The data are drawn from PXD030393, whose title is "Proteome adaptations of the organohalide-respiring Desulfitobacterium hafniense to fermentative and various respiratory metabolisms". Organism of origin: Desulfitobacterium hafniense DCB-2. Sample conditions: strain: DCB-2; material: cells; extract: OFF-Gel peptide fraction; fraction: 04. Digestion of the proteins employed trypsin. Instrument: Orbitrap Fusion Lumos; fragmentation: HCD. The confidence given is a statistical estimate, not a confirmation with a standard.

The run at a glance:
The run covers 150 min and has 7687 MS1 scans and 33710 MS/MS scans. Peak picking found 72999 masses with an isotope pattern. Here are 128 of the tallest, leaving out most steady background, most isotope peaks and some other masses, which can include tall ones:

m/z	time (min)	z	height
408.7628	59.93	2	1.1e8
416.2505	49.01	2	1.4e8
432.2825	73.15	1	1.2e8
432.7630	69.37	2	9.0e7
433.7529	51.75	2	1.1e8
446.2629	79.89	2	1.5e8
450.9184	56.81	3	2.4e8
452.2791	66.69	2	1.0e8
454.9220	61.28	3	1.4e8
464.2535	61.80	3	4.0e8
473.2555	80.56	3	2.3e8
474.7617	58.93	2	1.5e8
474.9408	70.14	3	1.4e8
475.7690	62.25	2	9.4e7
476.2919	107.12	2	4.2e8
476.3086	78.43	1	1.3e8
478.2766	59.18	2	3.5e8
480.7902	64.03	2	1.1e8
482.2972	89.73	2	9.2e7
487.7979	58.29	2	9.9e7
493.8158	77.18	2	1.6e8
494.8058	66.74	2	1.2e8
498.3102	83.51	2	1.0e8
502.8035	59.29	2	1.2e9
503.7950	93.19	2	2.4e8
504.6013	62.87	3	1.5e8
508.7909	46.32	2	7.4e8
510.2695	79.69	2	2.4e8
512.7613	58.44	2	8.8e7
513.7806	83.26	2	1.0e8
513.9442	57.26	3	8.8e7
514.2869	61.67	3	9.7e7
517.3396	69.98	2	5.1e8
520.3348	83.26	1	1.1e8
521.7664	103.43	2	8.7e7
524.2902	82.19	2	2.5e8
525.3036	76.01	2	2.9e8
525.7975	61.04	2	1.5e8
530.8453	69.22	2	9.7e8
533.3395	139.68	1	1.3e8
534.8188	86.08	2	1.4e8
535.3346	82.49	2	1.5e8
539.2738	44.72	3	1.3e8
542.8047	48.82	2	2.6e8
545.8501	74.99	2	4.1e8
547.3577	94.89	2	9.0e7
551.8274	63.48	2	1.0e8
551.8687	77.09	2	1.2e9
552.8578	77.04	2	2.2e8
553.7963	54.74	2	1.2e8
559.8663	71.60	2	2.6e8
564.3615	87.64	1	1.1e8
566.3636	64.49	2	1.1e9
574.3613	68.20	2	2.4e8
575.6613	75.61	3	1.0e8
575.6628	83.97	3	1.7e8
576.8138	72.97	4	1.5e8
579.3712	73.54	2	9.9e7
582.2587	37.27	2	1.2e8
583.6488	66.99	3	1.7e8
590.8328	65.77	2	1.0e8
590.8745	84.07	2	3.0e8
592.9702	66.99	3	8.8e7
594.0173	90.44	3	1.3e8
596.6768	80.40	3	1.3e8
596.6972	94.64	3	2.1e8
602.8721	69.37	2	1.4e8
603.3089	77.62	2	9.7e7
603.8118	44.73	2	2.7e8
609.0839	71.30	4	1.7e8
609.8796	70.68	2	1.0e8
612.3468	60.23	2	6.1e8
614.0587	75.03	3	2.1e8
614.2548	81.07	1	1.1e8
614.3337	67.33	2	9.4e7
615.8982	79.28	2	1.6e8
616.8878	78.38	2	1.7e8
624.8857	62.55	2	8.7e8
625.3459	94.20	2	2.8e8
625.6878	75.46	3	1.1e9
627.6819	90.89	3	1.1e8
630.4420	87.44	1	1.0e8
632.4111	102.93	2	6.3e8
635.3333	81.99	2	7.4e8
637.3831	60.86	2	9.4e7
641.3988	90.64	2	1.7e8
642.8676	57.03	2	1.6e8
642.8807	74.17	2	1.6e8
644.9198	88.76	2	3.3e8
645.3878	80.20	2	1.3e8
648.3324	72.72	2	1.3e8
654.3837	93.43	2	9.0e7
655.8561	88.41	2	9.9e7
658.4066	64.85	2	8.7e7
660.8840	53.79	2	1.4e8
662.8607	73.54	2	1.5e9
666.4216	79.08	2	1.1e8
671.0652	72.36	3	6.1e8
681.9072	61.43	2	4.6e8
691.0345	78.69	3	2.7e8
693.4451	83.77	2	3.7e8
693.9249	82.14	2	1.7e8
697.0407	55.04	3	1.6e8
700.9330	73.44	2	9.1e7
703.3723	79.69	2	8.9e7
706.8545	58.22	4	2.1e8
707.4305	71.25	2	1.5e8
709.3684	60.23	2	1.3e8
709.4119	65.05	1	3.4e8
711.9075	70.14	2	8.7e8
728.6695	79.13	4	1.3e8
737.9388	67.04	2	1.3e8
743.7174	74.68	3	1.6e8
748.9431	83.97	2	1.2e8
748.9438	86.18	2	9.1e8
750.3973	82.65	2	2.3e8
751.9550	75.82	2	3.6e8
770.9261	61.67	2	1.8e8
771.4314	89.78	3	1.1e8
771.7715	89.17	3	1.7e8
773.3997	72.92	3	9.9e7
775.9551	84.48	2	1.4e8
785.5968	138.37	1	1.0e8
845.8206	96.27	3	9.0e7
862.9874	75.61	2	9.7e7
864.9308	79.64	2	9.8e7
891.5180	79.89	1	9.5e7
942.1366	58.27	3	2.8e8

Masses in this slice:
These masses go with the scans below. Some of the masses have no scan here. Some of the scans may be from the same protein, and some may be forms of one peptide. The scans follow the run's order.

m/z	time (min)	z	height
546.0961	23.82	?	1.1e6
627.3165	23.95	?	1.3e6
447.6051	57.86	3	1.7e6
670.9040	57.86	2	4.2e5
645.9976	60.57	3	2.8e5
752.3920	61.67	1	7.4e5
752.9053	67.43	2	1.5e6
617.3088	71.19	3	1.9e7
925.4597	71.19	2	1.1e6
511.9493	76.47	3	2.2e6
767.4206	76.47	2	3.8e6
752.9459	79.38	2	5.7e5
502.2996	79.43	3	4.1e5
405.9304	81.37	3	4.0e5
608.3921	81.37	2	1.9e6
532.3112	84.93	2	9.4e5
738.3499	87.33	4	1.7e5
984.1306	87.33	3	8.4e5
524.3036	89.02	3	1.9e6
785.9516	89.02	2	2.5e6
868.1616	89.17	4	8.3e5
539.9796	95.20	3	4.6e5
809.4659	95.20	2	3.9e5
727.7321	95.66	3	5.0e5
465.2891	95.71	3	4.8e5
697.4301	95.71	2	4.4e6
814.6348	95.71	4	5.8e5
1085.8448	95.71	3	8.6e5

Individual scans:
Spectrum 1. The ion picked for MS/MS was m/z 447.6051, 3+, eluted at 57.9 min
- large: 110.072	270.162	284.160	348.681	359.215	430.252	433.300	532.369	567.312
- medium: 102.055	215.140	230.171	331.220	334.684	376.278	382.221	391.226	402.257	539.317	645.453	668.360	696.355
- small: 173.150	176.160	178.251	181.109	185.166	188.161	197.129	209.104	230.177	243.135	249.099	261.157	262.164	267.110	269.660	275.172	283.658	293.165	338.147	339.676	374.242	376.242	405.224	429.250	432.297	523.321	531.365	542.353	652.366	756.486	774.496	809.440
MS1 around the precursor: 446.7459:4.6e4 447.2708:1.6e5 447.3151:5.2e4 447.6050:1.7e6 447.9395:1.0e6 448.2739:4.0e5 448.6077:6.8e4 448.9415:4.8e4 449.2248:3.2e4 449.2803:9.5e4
Peptide matches:
#1 [TMT6plex]-EAHEIVGK[TMT6plex], very high
Assigned peaks:
102.055  imm(E)
110.072  imm(H)
181.109  int. AH-CO
209.104  int. AH
215.140  int. EI-CO
230.171  intact tag
243.135  int. EI
249.099  int. HE-H2O
267.110  int. HE
284.160  b3 2+
331.220  a1
338.147  int. AHE
339.676  b4-H2O 2+
348.681  b4 2+
359.215  b1
376.278  y1
402.257  a2
405.224  b5 2+
430.252  b2
433.300  y2
532.369  y3
539.317  a3
567.312  b3
645.453  y4
668.360  a4
696.355  b4
756.486  y5-H2O
774.496  y5
809.440  b5

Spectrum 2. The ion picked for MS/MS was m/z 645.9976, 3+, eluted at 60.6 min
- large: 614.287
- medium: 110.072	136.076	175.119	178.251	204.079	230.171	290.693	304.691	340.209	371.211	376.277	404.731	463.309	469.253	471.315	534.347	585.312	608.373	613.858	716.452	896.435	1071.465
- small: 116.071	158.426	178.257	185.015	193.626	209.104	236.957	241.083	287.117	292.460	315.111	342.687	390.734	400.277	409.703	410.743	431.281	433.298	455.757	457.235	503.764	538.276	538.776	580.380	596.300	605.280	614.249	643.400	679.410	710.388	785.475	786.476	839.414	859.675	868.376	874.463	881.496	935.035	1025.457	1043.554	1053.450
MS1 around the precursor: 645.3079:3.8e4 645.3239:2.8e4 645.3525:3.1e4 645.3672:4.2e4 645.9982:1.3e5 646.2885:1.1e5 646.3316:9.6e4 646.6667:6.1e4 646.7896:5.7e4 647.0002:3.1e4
Peptide matches: unidentified

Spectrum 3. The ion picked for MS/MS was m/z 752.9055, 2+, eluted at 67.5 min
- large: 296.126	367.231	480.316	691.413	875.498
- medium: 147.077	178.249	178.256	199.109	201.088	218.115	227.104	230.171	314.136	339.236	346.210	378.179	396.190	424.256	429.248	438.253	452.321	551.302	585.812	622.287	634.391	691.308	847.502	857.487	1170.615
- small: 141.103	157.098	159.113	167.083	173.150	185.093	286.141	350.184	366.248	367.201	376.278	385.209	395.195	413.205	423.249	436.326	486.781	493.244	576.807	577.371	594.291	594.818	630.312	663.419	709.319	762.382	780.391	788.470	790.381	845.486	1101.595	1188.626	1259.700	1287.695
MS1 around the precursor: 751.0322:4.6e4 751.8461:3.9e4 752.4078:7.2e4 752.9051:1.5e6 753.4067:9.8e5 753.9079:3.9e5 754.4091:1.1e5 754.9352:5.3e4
Peptide matches:
#1 [TMT6plex]-HIPGGPSPESVAQ, very high
Assigned peaks:
147.077  y1
157.098  int. PS-CO
167.083  int. PS-H2O
185.093  int. PS
199.109  int. PE-CO
201.088  y2-NH3
218.115  y2
227.104  int. PE
230.171  intact tag
296.126  int. SPE-H2O
314.136  int. SPE
339.236  a1
367.231  b1
396.190  int. PGGPS
413.205  int. PESV
429.248  b7-H2O 2+
438.253  b7 2+
452.321  a2
480.316  b2
486.781  b8 2+
493.244  int. PGGPSP
551.302  b9 2+
577.371  b3
585.812  b10-H2O 2+
594.818  b10 2+
630.312  y6
634.391  b4
663.419  a5
691.413  b5
788.470  b6
847.502  a7
857.487  b7-H2O
875.498  b7
1101.595  b9
1170.615  b10-H2O
1188.626  b10
1259.700  a11
1287.695  b11

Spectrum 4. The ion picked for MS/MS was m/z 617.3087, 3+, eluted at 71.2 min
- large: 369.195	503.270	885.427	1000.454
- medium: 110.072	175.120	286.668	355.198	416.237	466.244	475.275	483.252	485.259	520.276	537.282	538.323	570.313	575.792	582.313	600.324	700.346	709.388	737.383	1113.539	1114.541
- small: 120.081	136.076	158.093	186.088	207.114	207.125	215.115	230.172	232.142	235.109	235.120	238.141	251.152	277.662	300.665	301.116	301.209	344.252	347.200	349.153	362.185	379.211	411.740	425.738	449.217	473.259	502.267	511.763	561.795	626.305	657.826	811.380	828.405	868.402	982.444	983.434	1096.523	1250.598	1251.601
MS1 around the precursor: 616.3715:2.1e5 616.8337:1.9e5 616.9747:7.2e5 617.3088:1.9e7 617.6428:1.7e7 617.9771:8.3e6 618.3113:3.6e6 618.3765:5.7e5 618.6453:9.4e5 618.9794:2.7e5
Peptide matches:
#1 [TMT6plex]-ADSPHLDGQYASFGR, very high
Assigned peaks:
110.072  imm(H)
120.081  imm(F)
136.076  imm(Y)
158.093  y1-NH3
175.120  y1
186.088  int. GQ
207.114  int. YA-CO
207.125  int. PH-CO
215.115  y2-NH3
230.172  intact tag
232.142  y2
235.109  int. YA
235.120  int. PH
251.152  int. HL
301.116  int. DGQ
301.209  b1
349.153  int. GQY
362.185  y3-NH3
369.195  b5 2+
379.211  y3
416.237  b2
425.738  b6 2+
449.217  y4-NH3
466.244  y4
475.275  a3
483.252  b7 2+
485.259  b3-H2O
503.270  b3
511.763  b8 2+
537.282  y5
575.792  b9 2+
582.313  b4-H2O
600.324  b4
700.346  y6
709.388  a5
737.383  b5
811.380  y7-NH3
828.405  y7
868.402  y8-NH3
885.427  y8
982.444  y9-H2O
983.434  y9-NH3
1000.454  y9
1096.523  y10-NH3
1113.539  y10
1114.541  y10 isotope
1250.598  y11
1251.601  y11 isotope

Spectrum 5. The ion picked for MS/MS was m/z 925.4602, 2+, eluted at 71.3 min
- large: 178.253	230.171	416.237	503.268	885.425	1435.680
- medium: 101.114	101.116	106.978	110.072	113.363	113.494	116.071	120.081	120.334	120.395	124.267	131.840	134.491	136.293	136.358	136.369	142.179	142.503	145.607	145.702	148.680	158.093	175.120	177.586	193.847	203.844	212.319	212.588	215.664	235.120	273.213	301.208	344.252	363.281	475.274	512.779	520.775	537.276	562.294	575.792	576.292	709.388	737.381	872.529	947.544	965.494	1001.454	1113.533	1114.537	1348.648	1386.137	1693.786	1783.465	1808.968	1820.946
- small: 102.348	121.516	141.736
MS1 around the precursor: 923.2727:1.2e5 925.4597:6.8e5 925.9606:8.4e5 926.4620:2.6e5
The same neutral mass as scan 4, at another charge and at about the same time. The peaks in common include scan 4's b2, b3, b5, b9 2+, y1, y5, y8 and y10.
Peptide matches:
#1 [TMT6plex]-ADSPHLDGQYASFGR, very high
Assigned peaks:
110.072  imm(H)
120.081  imm(F)
158.093  y1-NH3
175.120  y1
230.171  intact tag
273.213  a1
301.208  b1
416.237  b2
475.274  a3
503.268  b3
537.276  y5
575.792  b9 2+
576.292  b9 2+ isotope
709.388  a5
737.381  b5
885.425  y8
965.494  b7
1113.533  y10

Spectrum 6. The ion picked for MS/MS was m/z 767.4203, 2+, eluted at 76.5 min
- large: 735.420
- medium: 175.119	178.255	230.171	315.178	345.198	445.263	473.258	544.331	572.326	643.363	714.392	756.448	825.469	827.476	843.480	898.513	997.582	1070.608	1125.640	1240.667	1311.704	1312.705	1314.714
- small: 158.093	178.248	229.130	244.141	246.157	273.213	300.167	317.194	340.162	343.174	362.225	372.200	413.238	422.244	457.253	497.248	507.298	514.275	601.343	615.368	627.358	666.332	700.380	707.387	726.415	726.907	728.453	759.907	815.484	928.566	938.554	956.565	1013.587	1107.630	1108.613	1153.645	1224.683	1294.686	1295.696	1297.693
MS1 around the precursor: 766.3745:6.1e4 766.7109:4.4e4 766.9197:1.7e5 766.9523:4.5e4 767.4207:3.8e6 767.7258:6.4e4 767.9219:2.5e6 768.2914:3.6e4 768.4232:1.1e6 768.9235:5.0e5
Peptide matches:
#1 [TMT6plex]-DQVAISLGGM[Oxidation]AAR, very high
Assigned peaks:
158.093  y1-NH3
175.119  y1
229.130  y2-NH3
230.171  intact tag
246.157  y2
300.167  y3-NH3
317.194  y3
345.198  b1
445.263  a2
457.253  y5-CH4SO
473.258  b2
514.275  y6-CH4SO
544.331  a3
572.326  b3
615.368  a4
627.358  y7-CH4SO
643.363  b4
714.392  y8-CH4SO
728.453  a5
735.420  precursor-CH4SO 2+
756.448  b5
815.484  a6
825.469  b6-H2O
827.476  y9-CH4SO
843.480  b6
898.513  y10-CH4SO
928.566  a7
938.554  b7-H2O
956.565  b7
997.582  y11-CH4SO
1013.587  b8
1070.608  b9
1125.640  y12-CH4SO
1153.645  b10-CH4SO
1224.683  b11-CH4SO

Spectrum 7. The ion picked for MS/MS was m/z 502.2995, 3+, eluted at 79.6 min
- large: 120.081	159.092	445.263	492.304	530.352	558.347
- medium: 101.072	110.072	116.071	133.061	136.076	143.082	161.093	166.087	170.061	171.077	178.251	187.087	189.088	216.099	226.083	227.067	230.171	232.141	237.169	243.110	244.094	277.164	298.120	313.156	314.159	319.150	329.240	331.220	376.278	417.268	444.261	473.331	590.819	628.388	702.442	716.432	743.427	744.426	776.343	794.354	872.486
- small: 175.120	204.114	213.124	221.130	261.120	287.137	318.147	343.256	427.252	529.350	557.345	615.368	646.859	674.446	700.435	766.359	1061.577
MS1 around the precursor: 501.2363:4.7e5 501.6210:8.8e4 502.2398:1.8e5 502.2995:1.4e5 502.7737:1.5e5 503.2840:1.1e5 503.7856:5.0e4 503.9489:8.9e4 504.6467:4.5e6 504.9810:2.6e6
Peptide matches:
#1 [TMT6plex]-VYPITDNPK[TMT6plex], high
Assigned peaks:
136.076  imm(Y)
230.171  intact tag
237.169  y2 2+
329.240  b1
376.278  y1
473.331  y2
492.304  b2
674.446  a4
702.442  b4

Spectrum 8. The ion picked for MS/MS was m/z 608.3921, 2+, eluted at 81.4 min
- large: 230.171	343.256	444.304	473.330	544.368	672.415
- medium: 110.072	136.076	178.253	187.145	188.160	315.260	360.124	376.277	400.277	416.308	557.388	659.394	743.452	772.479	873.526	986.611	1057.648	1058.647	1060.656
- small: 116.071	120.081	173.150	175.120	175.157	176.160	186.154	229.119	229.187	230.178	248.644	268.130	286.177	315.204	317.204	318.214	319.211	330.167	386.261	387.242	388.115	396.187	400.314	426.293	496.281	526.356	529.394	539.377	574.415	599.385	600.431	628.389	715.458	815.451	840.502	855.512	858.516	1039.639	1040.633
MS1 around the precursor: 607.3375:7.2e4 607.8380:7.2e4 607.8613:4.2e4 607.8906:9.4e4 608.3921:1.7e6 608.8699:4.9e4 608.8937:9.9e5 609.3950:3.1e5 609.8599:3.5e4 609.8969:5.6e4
Peptide matches:
#1 [TMT6plex]-LTIDAPK[TMT6plex], very high
Assigned peaks:
229.119  int. ID
230.171  intact tag
315.260  a1
330.167  int. TID
343.256  b1
376.277  y1
416.308  a2
426.293  b2-H2O
444.304  b2
473.330  y2
526.356  y3-H2O
529.394  a3
539.377  b3-H2O
544.368  y3
557.388  b3
599.385  precursor-H2O 2+
659.394  y4
672.415  b4
715.458  a5
743.452  b5
772.479  y5
840.502  b6
855.512  y6-H2O
873.526  y6

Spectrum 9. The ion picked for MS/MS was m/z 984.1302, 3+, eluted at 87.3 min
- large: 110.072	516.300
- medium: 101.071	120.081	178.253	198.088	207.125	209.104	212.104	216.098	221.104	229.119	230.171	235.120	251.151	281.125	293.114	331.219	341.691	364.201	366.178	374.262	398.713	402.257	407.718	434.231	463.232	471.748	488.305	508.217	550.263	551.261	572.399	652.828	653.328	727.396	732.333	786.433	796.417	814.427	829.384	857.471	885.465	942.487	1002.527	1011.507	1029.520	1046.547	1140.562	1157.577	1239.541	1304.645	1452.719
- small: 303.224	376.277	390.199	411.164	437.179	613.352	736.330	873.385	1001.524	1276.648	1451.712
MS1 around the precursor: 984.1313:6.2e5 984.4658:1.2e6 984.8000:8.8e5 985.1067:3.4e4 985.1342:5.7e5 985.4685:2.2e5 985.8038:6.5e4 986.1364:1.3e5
Peptide matches:
#1 [TMT6plex]-TANPNSAGSQFFLM[Oxidation]HADSPHLDGQY, very high
Assigned peaks:
101.071  imm(Q)
110.072  imm(H)
120.081  imm(F)
198.088  int. SQ-H2O
207.125  int. PH-CO
209.104  int. HA
212.104  int. NP
216.098  int. SQ
229.119  int. LD
230.171  intact tag
235.120  int. PH
251.151  int. HL
293.114  y2-NH3
303.224  a1
331.219  b1
366.178  int. HLD
374.262  a2
402.257  b2
411.164  int. HADS
437.179  int. DSPH
463.232  int. PHLD
488.305  a3
516.300  b3
613.352  b4
727.396  b5
732.333  y6
786.433  a6
796.417  b6-H2O
814.427  b6
829.384  y7
857.471  a7
885.465  b7
942.487  b8
1001.524  a9
1002.527  a9 isotope
1011.507  b9-H2O
1029.520  b9
1157.577  b10
1239.541  y11
1276.648  a11
1304.645  b11
1451.712  b12
1452.719  b12 isotope

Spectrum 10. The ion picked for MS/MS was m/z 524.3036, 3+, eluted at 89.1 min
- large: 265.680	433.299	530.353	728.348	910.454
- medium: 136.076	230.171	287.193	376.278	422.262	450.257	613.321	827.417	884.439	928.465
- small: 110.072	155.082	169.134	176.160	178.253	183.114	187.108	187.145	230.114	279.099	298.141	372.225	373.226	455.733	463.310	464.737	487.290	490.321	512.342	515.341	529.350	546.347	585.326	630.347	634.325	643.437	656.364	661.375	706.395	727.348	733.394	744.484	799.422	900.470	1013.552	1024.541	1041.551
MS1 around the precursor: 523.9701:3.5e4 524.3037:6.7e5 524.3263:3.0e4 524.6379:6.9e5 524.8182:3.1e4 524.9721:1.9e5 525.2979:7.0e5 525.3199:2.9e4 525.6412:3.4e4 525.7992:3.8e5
Peptide matches:
#1 [TMT6plex]-GYYDVTLPGK[TMT6plex], very high
Assigned peaks:
136.076  imm(Y)
155.082  int. PG
230.171  intact tag
265.680  y3 2+
279.099  int. YD
287.193  b1
376.278  y1
422.262  a2
433.299  y2
450.257  b2
512.342  y3-H2O
530.353  y3
585.326  a3
613.321  b3
643.437  y4
728.348  b4
744.484  y5
799.422  a5
827.417  b5
900.470  a6
910.454  b6-H2O
928.465  b6
1013.552  a7
1041.551  b7

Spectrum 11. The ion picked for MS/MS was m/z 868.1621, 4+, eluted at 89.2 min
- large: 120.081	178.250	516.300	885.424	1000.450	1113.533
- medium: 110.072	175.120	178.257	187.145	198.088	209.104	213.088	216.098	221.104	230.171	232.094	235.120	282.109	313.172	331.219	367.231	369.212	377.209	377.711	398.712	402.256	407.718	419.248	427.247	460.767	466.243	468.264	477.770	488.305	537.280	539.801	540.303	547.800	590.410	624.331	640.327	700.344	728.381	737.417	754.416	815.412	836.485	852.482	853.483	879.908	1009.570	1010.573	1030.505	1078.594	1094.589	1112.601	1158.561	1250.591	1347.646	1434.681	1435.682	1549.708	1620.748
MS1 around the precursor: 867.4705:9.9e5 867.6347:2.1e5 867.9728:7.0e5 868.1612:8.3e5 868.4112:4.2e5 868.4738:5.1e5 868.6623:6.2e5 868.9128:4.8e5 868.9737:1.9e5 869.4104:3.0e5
Against scan 9, the neutral mass is about 519.25 Da heavier. Recurring here: scan 9's b1, b2 and b3.
Peptide matches:
#1 [TMT6plex]-TANPN[Deamidated]SAGSQFFLM[Oxidation]HADSPHLDGQYASFGR, high
#2 [TMT6plex]-TANPN[Deamidated]SAGSQFFLMH[Oxidation]ADSPHLDGQYASFGR, very low
Assigned peaks (top candidate):
110.072  imm(H)
120.081  imm(F)
175.120  y1
198.088  int. SQ-H2O
209.104  int. HA
213.088  int. PN[Deamidated]
216.098  int. SQ
230.171  intact tag
235.120  int. PH
331.219  b1
402.256  b2
466.243  y4
488.305  a3
516.300  b3
537.280  y5
700.344  y6
728.381  b5
815.412  b6
885.424  y8
1000.450  y9
1030.505  b9
1113.533  y10
1158.561  b10
1250.591  y11
1347.646  y12
1434.681  y13
1435.682  b12-NH3
1549.708  y14
1620.748  y15

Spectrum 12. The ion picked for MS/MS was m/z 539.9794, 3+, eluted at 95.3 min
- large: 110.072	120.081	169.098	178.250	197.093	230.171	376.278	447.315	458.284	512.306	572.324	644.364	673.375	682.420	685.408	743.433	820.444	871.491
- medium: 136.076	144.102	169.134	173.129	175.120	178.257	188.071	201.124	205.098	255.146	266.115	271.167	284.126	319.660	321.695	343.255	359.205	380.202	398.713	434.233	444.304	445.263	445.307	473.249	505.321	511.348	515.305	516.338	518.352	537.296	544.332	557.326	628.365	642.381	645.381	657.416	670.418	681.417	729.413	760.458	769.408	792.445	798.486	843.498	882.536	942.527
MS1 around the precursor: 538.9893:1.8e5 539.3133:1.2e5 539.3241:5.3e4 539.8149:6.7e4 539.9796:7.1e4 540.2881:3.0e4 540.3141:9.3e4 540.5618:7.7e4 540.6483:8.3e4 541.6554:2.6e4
Peptide matches:
#1 [TMT6plex]-TNVEFIIVNSPR, very high
Assigned peaks:
120.081  imm(F)
175.120  y1
230.171  intact tag
255.146  y2-NH3
359.205  y3
445.263  b2
473.249  y4
516.338  a3
544.332  b3
572.324  y5
644.364  y11 2+
645.381  a4
673.375  b4
685.408  y6
792.445  a5
798.486  y7
820.444  b5

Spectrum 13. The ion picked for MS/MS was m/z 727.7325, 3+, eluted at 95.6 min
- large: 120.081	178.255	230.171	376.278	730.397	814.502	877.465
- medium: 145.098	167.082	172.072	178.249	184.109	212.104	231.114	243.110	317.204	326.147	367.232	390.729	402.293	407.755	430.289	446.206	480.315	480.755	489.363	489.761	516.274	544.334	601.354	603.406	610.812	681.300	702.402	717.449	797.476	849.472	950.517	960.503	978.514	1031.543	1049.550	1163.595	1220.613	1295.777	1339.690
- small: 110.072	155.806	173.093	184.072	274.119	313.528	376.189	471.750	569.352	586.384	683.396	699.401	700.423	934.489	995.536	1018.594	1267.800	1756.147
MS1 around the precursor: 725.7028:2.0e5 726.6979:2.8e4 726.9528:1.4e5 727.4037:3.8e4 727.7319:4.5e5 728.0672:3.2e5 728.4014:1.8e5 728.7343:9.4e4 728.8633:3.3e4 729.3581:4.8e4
Peptide matches:
#1 [TMT6plex]-SINGEFTANGFPNNLK[TMT6plex], very high
Assigned peaks:
120.081  imm(F)
145.098  int. TA-CO
172.072  int. NG
173.093  int. TA
184.109  int. PN-CO
212.104  int. PN
230.171  intact tag
243.110  int. ANG
317.204  b1
326.147  int. PNN
376.278  y1
402.293  a2
407.755  y5 2+
430.289  b2
489.363  y2
544.334  b3
586.384  y3-NH3
601.354  b4
603.406  y3
700.423  y4-NH3
702.402  a5
717.449  y4
730.397  b5
797.476  y5-NH3
814.502  y5
849.472  a6
877.465  b6
950.517  a7
960.503  b7-H2O
978.514  b7
1018.594  y7
1031.543  b8-H2O
1049.550  b8
1163.595  b9
1220.613  b10

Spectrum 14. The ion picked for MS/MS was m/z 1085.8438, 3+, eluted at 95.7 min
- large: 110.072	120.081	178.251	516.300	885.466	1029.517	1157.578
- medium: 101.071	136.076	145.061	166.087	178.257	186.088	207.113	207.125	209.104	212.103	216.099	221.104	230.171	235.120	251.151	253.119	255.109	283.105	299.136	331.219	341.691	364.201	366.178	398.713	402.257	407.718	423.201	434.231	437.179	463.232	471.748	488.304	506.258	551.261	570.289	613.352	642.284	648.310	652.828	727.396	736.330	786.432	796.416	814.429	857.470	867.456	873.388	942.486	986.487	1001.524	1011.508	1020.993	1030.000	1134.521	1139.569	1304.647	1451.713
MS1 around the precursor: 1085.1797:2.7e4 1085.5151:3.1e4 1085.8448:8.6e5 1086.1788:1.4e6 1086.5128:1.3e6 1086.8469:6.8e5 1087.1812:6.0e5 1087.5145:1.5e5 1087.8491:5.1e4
Relative to scan 9, this peptide measures about 305.14 Da heavier. Recurring here: scan 9's b5, b6, b7, b8, b9, b10, b11 and b12. Moved by the same mass: that scan's y7 to 1134.521 (y10 here).
Peptide matches:
#1 [TMT6plex]-TANPNSAGSQFFLM[Oxidation]HADSPHLDGQYASF, high
#2 [TMT6plex]-TANPNSAGSQFFLMH[Oxidation]ADSPHLDGQYASF, very low
Assigned peaks (top candidate):
101.071  imm(Q)
110.072  imm(H)
120.081  imm(F)
136.076  imm(Y)
145.061  int. GS
166.087  y1
186.088  int. AN
207.125  int. PH-CO
209.104  int. HA
212.103  int. NP
216.099  int. SQ
230.171  intact tag
235.120  int. PH
251.151  int. HL
253.119  y2
299.136  int. PNS
331.219  b1
366.178  int. HLD
402.257  b2
423.201  int. QFF
437.179  int. DSPH
463.232  int. PHLD
488.304  a3
516.300  b3
613.352  b4
648.310  int. PHLDGQ
727.396  b5
786.432  a6
796.416  b6-H2O
814.429  b6
857.470  a7
867.456  b7-H2O
885.466  b7
942.486  b8
1001.524  a9
1011.508  b9-H2O
1029.517  b9
1134.521  y10
1139.569  b10-H2O
1157.578  b10
1304.647  b11
1451.713  b12

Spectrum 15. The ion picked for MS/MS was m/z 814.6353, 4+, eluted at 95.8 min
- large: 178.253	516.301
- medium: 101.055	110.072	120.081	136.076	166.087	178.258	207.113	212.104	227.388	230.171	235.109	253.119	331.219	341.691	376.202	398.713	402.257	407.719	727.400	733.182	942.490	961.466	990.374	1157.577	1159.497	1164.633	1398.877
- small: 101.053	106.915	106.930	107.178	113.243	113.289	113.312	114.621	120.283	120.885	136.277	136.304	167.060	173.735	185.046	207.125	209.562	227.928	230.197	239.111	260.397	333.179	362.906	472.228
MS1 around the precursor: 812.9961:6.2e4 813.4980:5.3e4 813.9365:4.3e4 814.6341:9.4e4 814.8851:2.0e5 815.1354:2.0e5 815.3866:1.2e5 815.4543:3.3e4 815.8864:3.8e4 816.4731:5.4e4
The same neutral mass as scan 14, at another charge and at about the same time. Recurring here: scan 14's b1, b2, b3, b5, b8, b10, y1 and y2.
Peptide matches:
#1 [TMT6plex]-TANPNSAGSQFFLM[Oxidation]HADSPHLDGQYASF, low
#2 [TMT6plex]-TANPNSAGSQFFLMH[Oxidation]ADSPHLDGQYASF, very low
#3 [TMT6plex]-TANPNSAGSQFFLMHADSPH[Oxidation]LDGQYASF, very low
#4 [TMT6plex]-TANPNSAGSQFFLMHADSP[Oxidation]HLDGQYASF, very low
Assigned peaks (top candidate):
110.072  imm(H)
120.081  imm(F)
136.076  imm(Y)
166.087  y1
230.171  intact tag
235.109  y2-H2O
253.119  y2
331.219  b1
402.257  b2
516.301  b3
727.400  b5
942.490  b8
1157.577  b10

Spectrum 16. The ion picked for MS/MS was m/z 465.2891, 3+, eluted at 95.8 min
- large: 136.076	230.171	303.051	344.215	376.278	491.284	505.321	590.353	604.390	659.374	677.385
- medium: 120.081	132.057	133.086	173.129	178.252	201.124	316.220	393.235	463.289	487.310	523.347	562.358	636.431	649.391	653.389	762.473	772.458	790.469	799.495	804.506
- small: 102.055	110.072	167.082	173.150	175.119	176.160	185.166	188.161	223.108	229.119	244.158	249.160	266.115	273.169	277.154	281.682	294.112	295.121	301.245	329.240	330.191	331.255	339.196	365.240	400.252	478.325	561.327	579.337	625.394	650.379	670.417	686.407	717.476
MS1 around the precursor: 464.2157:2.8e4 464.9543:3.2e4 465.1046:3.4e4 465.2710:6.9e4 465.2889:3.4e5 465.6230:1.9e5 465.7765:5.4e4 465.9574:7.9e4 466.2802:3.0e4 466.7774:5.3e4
Peptide matches:
#1 [TMT6plex]-NFVSLVEK[TMT6plex], very high
Assigned peaks:
102.055  imm(E)
120.081  imm(F)
173.129  int. SL-CO
201.124  int. SL
229.119  int. VE
230.171  intact tag
244.158  y2-H2O 2+
316.220  a1
344.215  b1
376.278  y1
463.289  a2
487.310  y2-H2O
491.284  b2
505.321  y2
562.358  a3
590.353  b3
604.390  y3
649.391  a4
659.374  b4-H2O
677.385  b4
717.476  y4
762.473  a5
772.458  b5-H2O
790.469  b5
804.506  y5

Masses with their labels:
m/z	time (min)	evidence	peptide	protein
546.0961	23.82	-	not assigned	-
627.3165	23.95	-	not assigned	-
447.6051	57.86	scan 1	[TMT6plex]-EAHEIVGK[TMT6plex]	argH
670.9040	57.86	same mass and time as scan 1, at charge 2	[TMT6plex]-EAHEIVGK[TMT6plex]	argH
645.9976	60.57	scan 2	not assigned	-
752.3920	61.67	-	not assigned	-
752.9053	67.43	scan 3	[TMT6plex]-HIPGGPSPESVAQ	argH
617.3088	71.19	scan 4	[TMT6plex]-ADSPHLDGQYASFGR	Peptidyl-prolyl cis-trans isomerase (B8FYU7)
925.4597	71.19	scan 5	[TMT6plex]-ADSPHLDGQYASFGR	Peptidyl-prolyl cis-trans isomerase (B8FYU7)
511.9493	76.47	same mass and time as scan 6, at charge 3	[TMT6plex]-DQVAISLGGM[Oxidation]AAR	Nitrite and sulphite reductase 4Fe-4S region (B8FX45)
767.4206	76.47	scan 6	[TMT6plex]-DQVAISLGGM[Oxidation]AAR	Nitrite and sulphite reductase 4Fe-4S region (B8FX45)
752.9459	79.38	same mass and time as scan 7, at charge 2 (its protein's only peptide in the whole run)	[TMT6plex]-VYPITDNPK[TMT6plex]	rimM (rests on one peptide)
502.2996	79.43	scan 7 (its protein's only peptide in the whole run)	[TMT6plex]-VYPITDNPK[TMT6plex]	rimM (rests on one peptide)
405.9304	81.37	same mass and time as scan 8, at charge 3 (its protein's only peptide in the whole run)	[TMT6plex]-LTIDAPK[TMT6plex]	csrA (rests on one peptide)
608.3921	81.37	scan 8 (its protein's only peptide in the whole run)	[TMT6plex]-LTIDAPK[TMT6plex]	csrA (rests on one peptide)
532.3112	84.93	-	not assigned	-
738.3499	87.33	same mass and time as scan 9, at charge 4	[TMT6plex]-TANPNSAGSQFFLM[Oxidation]HADSPHLDGQY	Peptidyl-prolyl cis-trans isomerase (B8FYU7)
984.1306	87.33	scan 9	[TMT6plex]-TANPNSAGSQFFLM[Oxidation]HADSPHLDGQY	Peptidyl-prolyl cis-trans isomerase (B8FYU7)
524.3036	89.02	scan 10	[TMT6plex]-GYYDVTLPGK[TMT6plex]	Nitrite and sulphite reductase 4Fe-4S region (B8FX45)
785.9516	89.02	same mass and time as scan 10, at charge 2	[TMT6plex]-GYYDVTLPGK[TMT6plex]	Nitrite and sulphite reductase 4Fe-4S region (B8FX45)
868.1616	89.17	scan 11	[TMT6plex]-TANPN[Deamidated]SAGSQFFLM[Oxidation]HADSPHLDGQYASFGR (site uncertain)	Peptidyl-prolyl cis-trans isomerase (B8FYU7)
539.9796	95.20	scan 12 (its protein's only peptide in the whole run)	[TMT6plex]-TNVEFIIVNSPR	dapF (rests on one peptide)
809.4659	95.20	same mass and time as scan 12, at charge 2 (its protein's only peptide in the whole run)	[TMT6plex]-TNVEFIIVNSPR	dapF (rests on one peptide)
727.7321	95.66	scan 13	[TMT6plex]-SINGEFTANGFPNNLK[TMT6plex]	Peptidyl-prolyl cis-trans isomerase (B8FYU7)
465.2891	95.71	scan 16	[TMT6plex]-NFVSLVEK[TMT6plex]	Peptidyl-prolyl cis-trans isomerase (B8FYU7)
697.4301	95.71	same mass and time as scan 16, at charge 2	[TMT6plex]-NFVSLVEK[TMT6plex]	Peptidyl-prolyl cis-trans isomerase (B8FYU7)
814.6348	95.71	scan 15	[TMT6plex]-TANPNSAGSQFFLM[Oxidation]HADSPHLDGQYASF (site uncertain)	Peptidyl-prolyl cis-trans isomerase (B8FYU7)
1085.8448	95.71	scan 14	[TMT6plex]-TANPNSAGSQFFLM[Oxidation]HADSPHLDGQYASF (site uncertain)	Peptidyl-prolyl cis-trans isomerase (B8FYU7)

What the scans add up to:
- Scans 1 and 3: 2 peptides of Argininosuccinate lyase (argH, B8FWX3). These scans cover residues 382-389 and 434-446 of its 461 residues.
- Scans 4, 5, 9, 11, 13, 14, 15 and 16: 6 peptides of Peptidyl-prolyl cis-trans isomerase (Dhaf_2997, B8FYU7). These scans cover residues 38-45, 78-93 and 104-133 of its 169 residues.
- Scans 6 and 10: 2 peptides of Nitrite and sulphite reductase 4Fe-4S region (Dhaf_0868, B8FX45). These scans cover residues 247-256 and 284-296 of its 352 residues.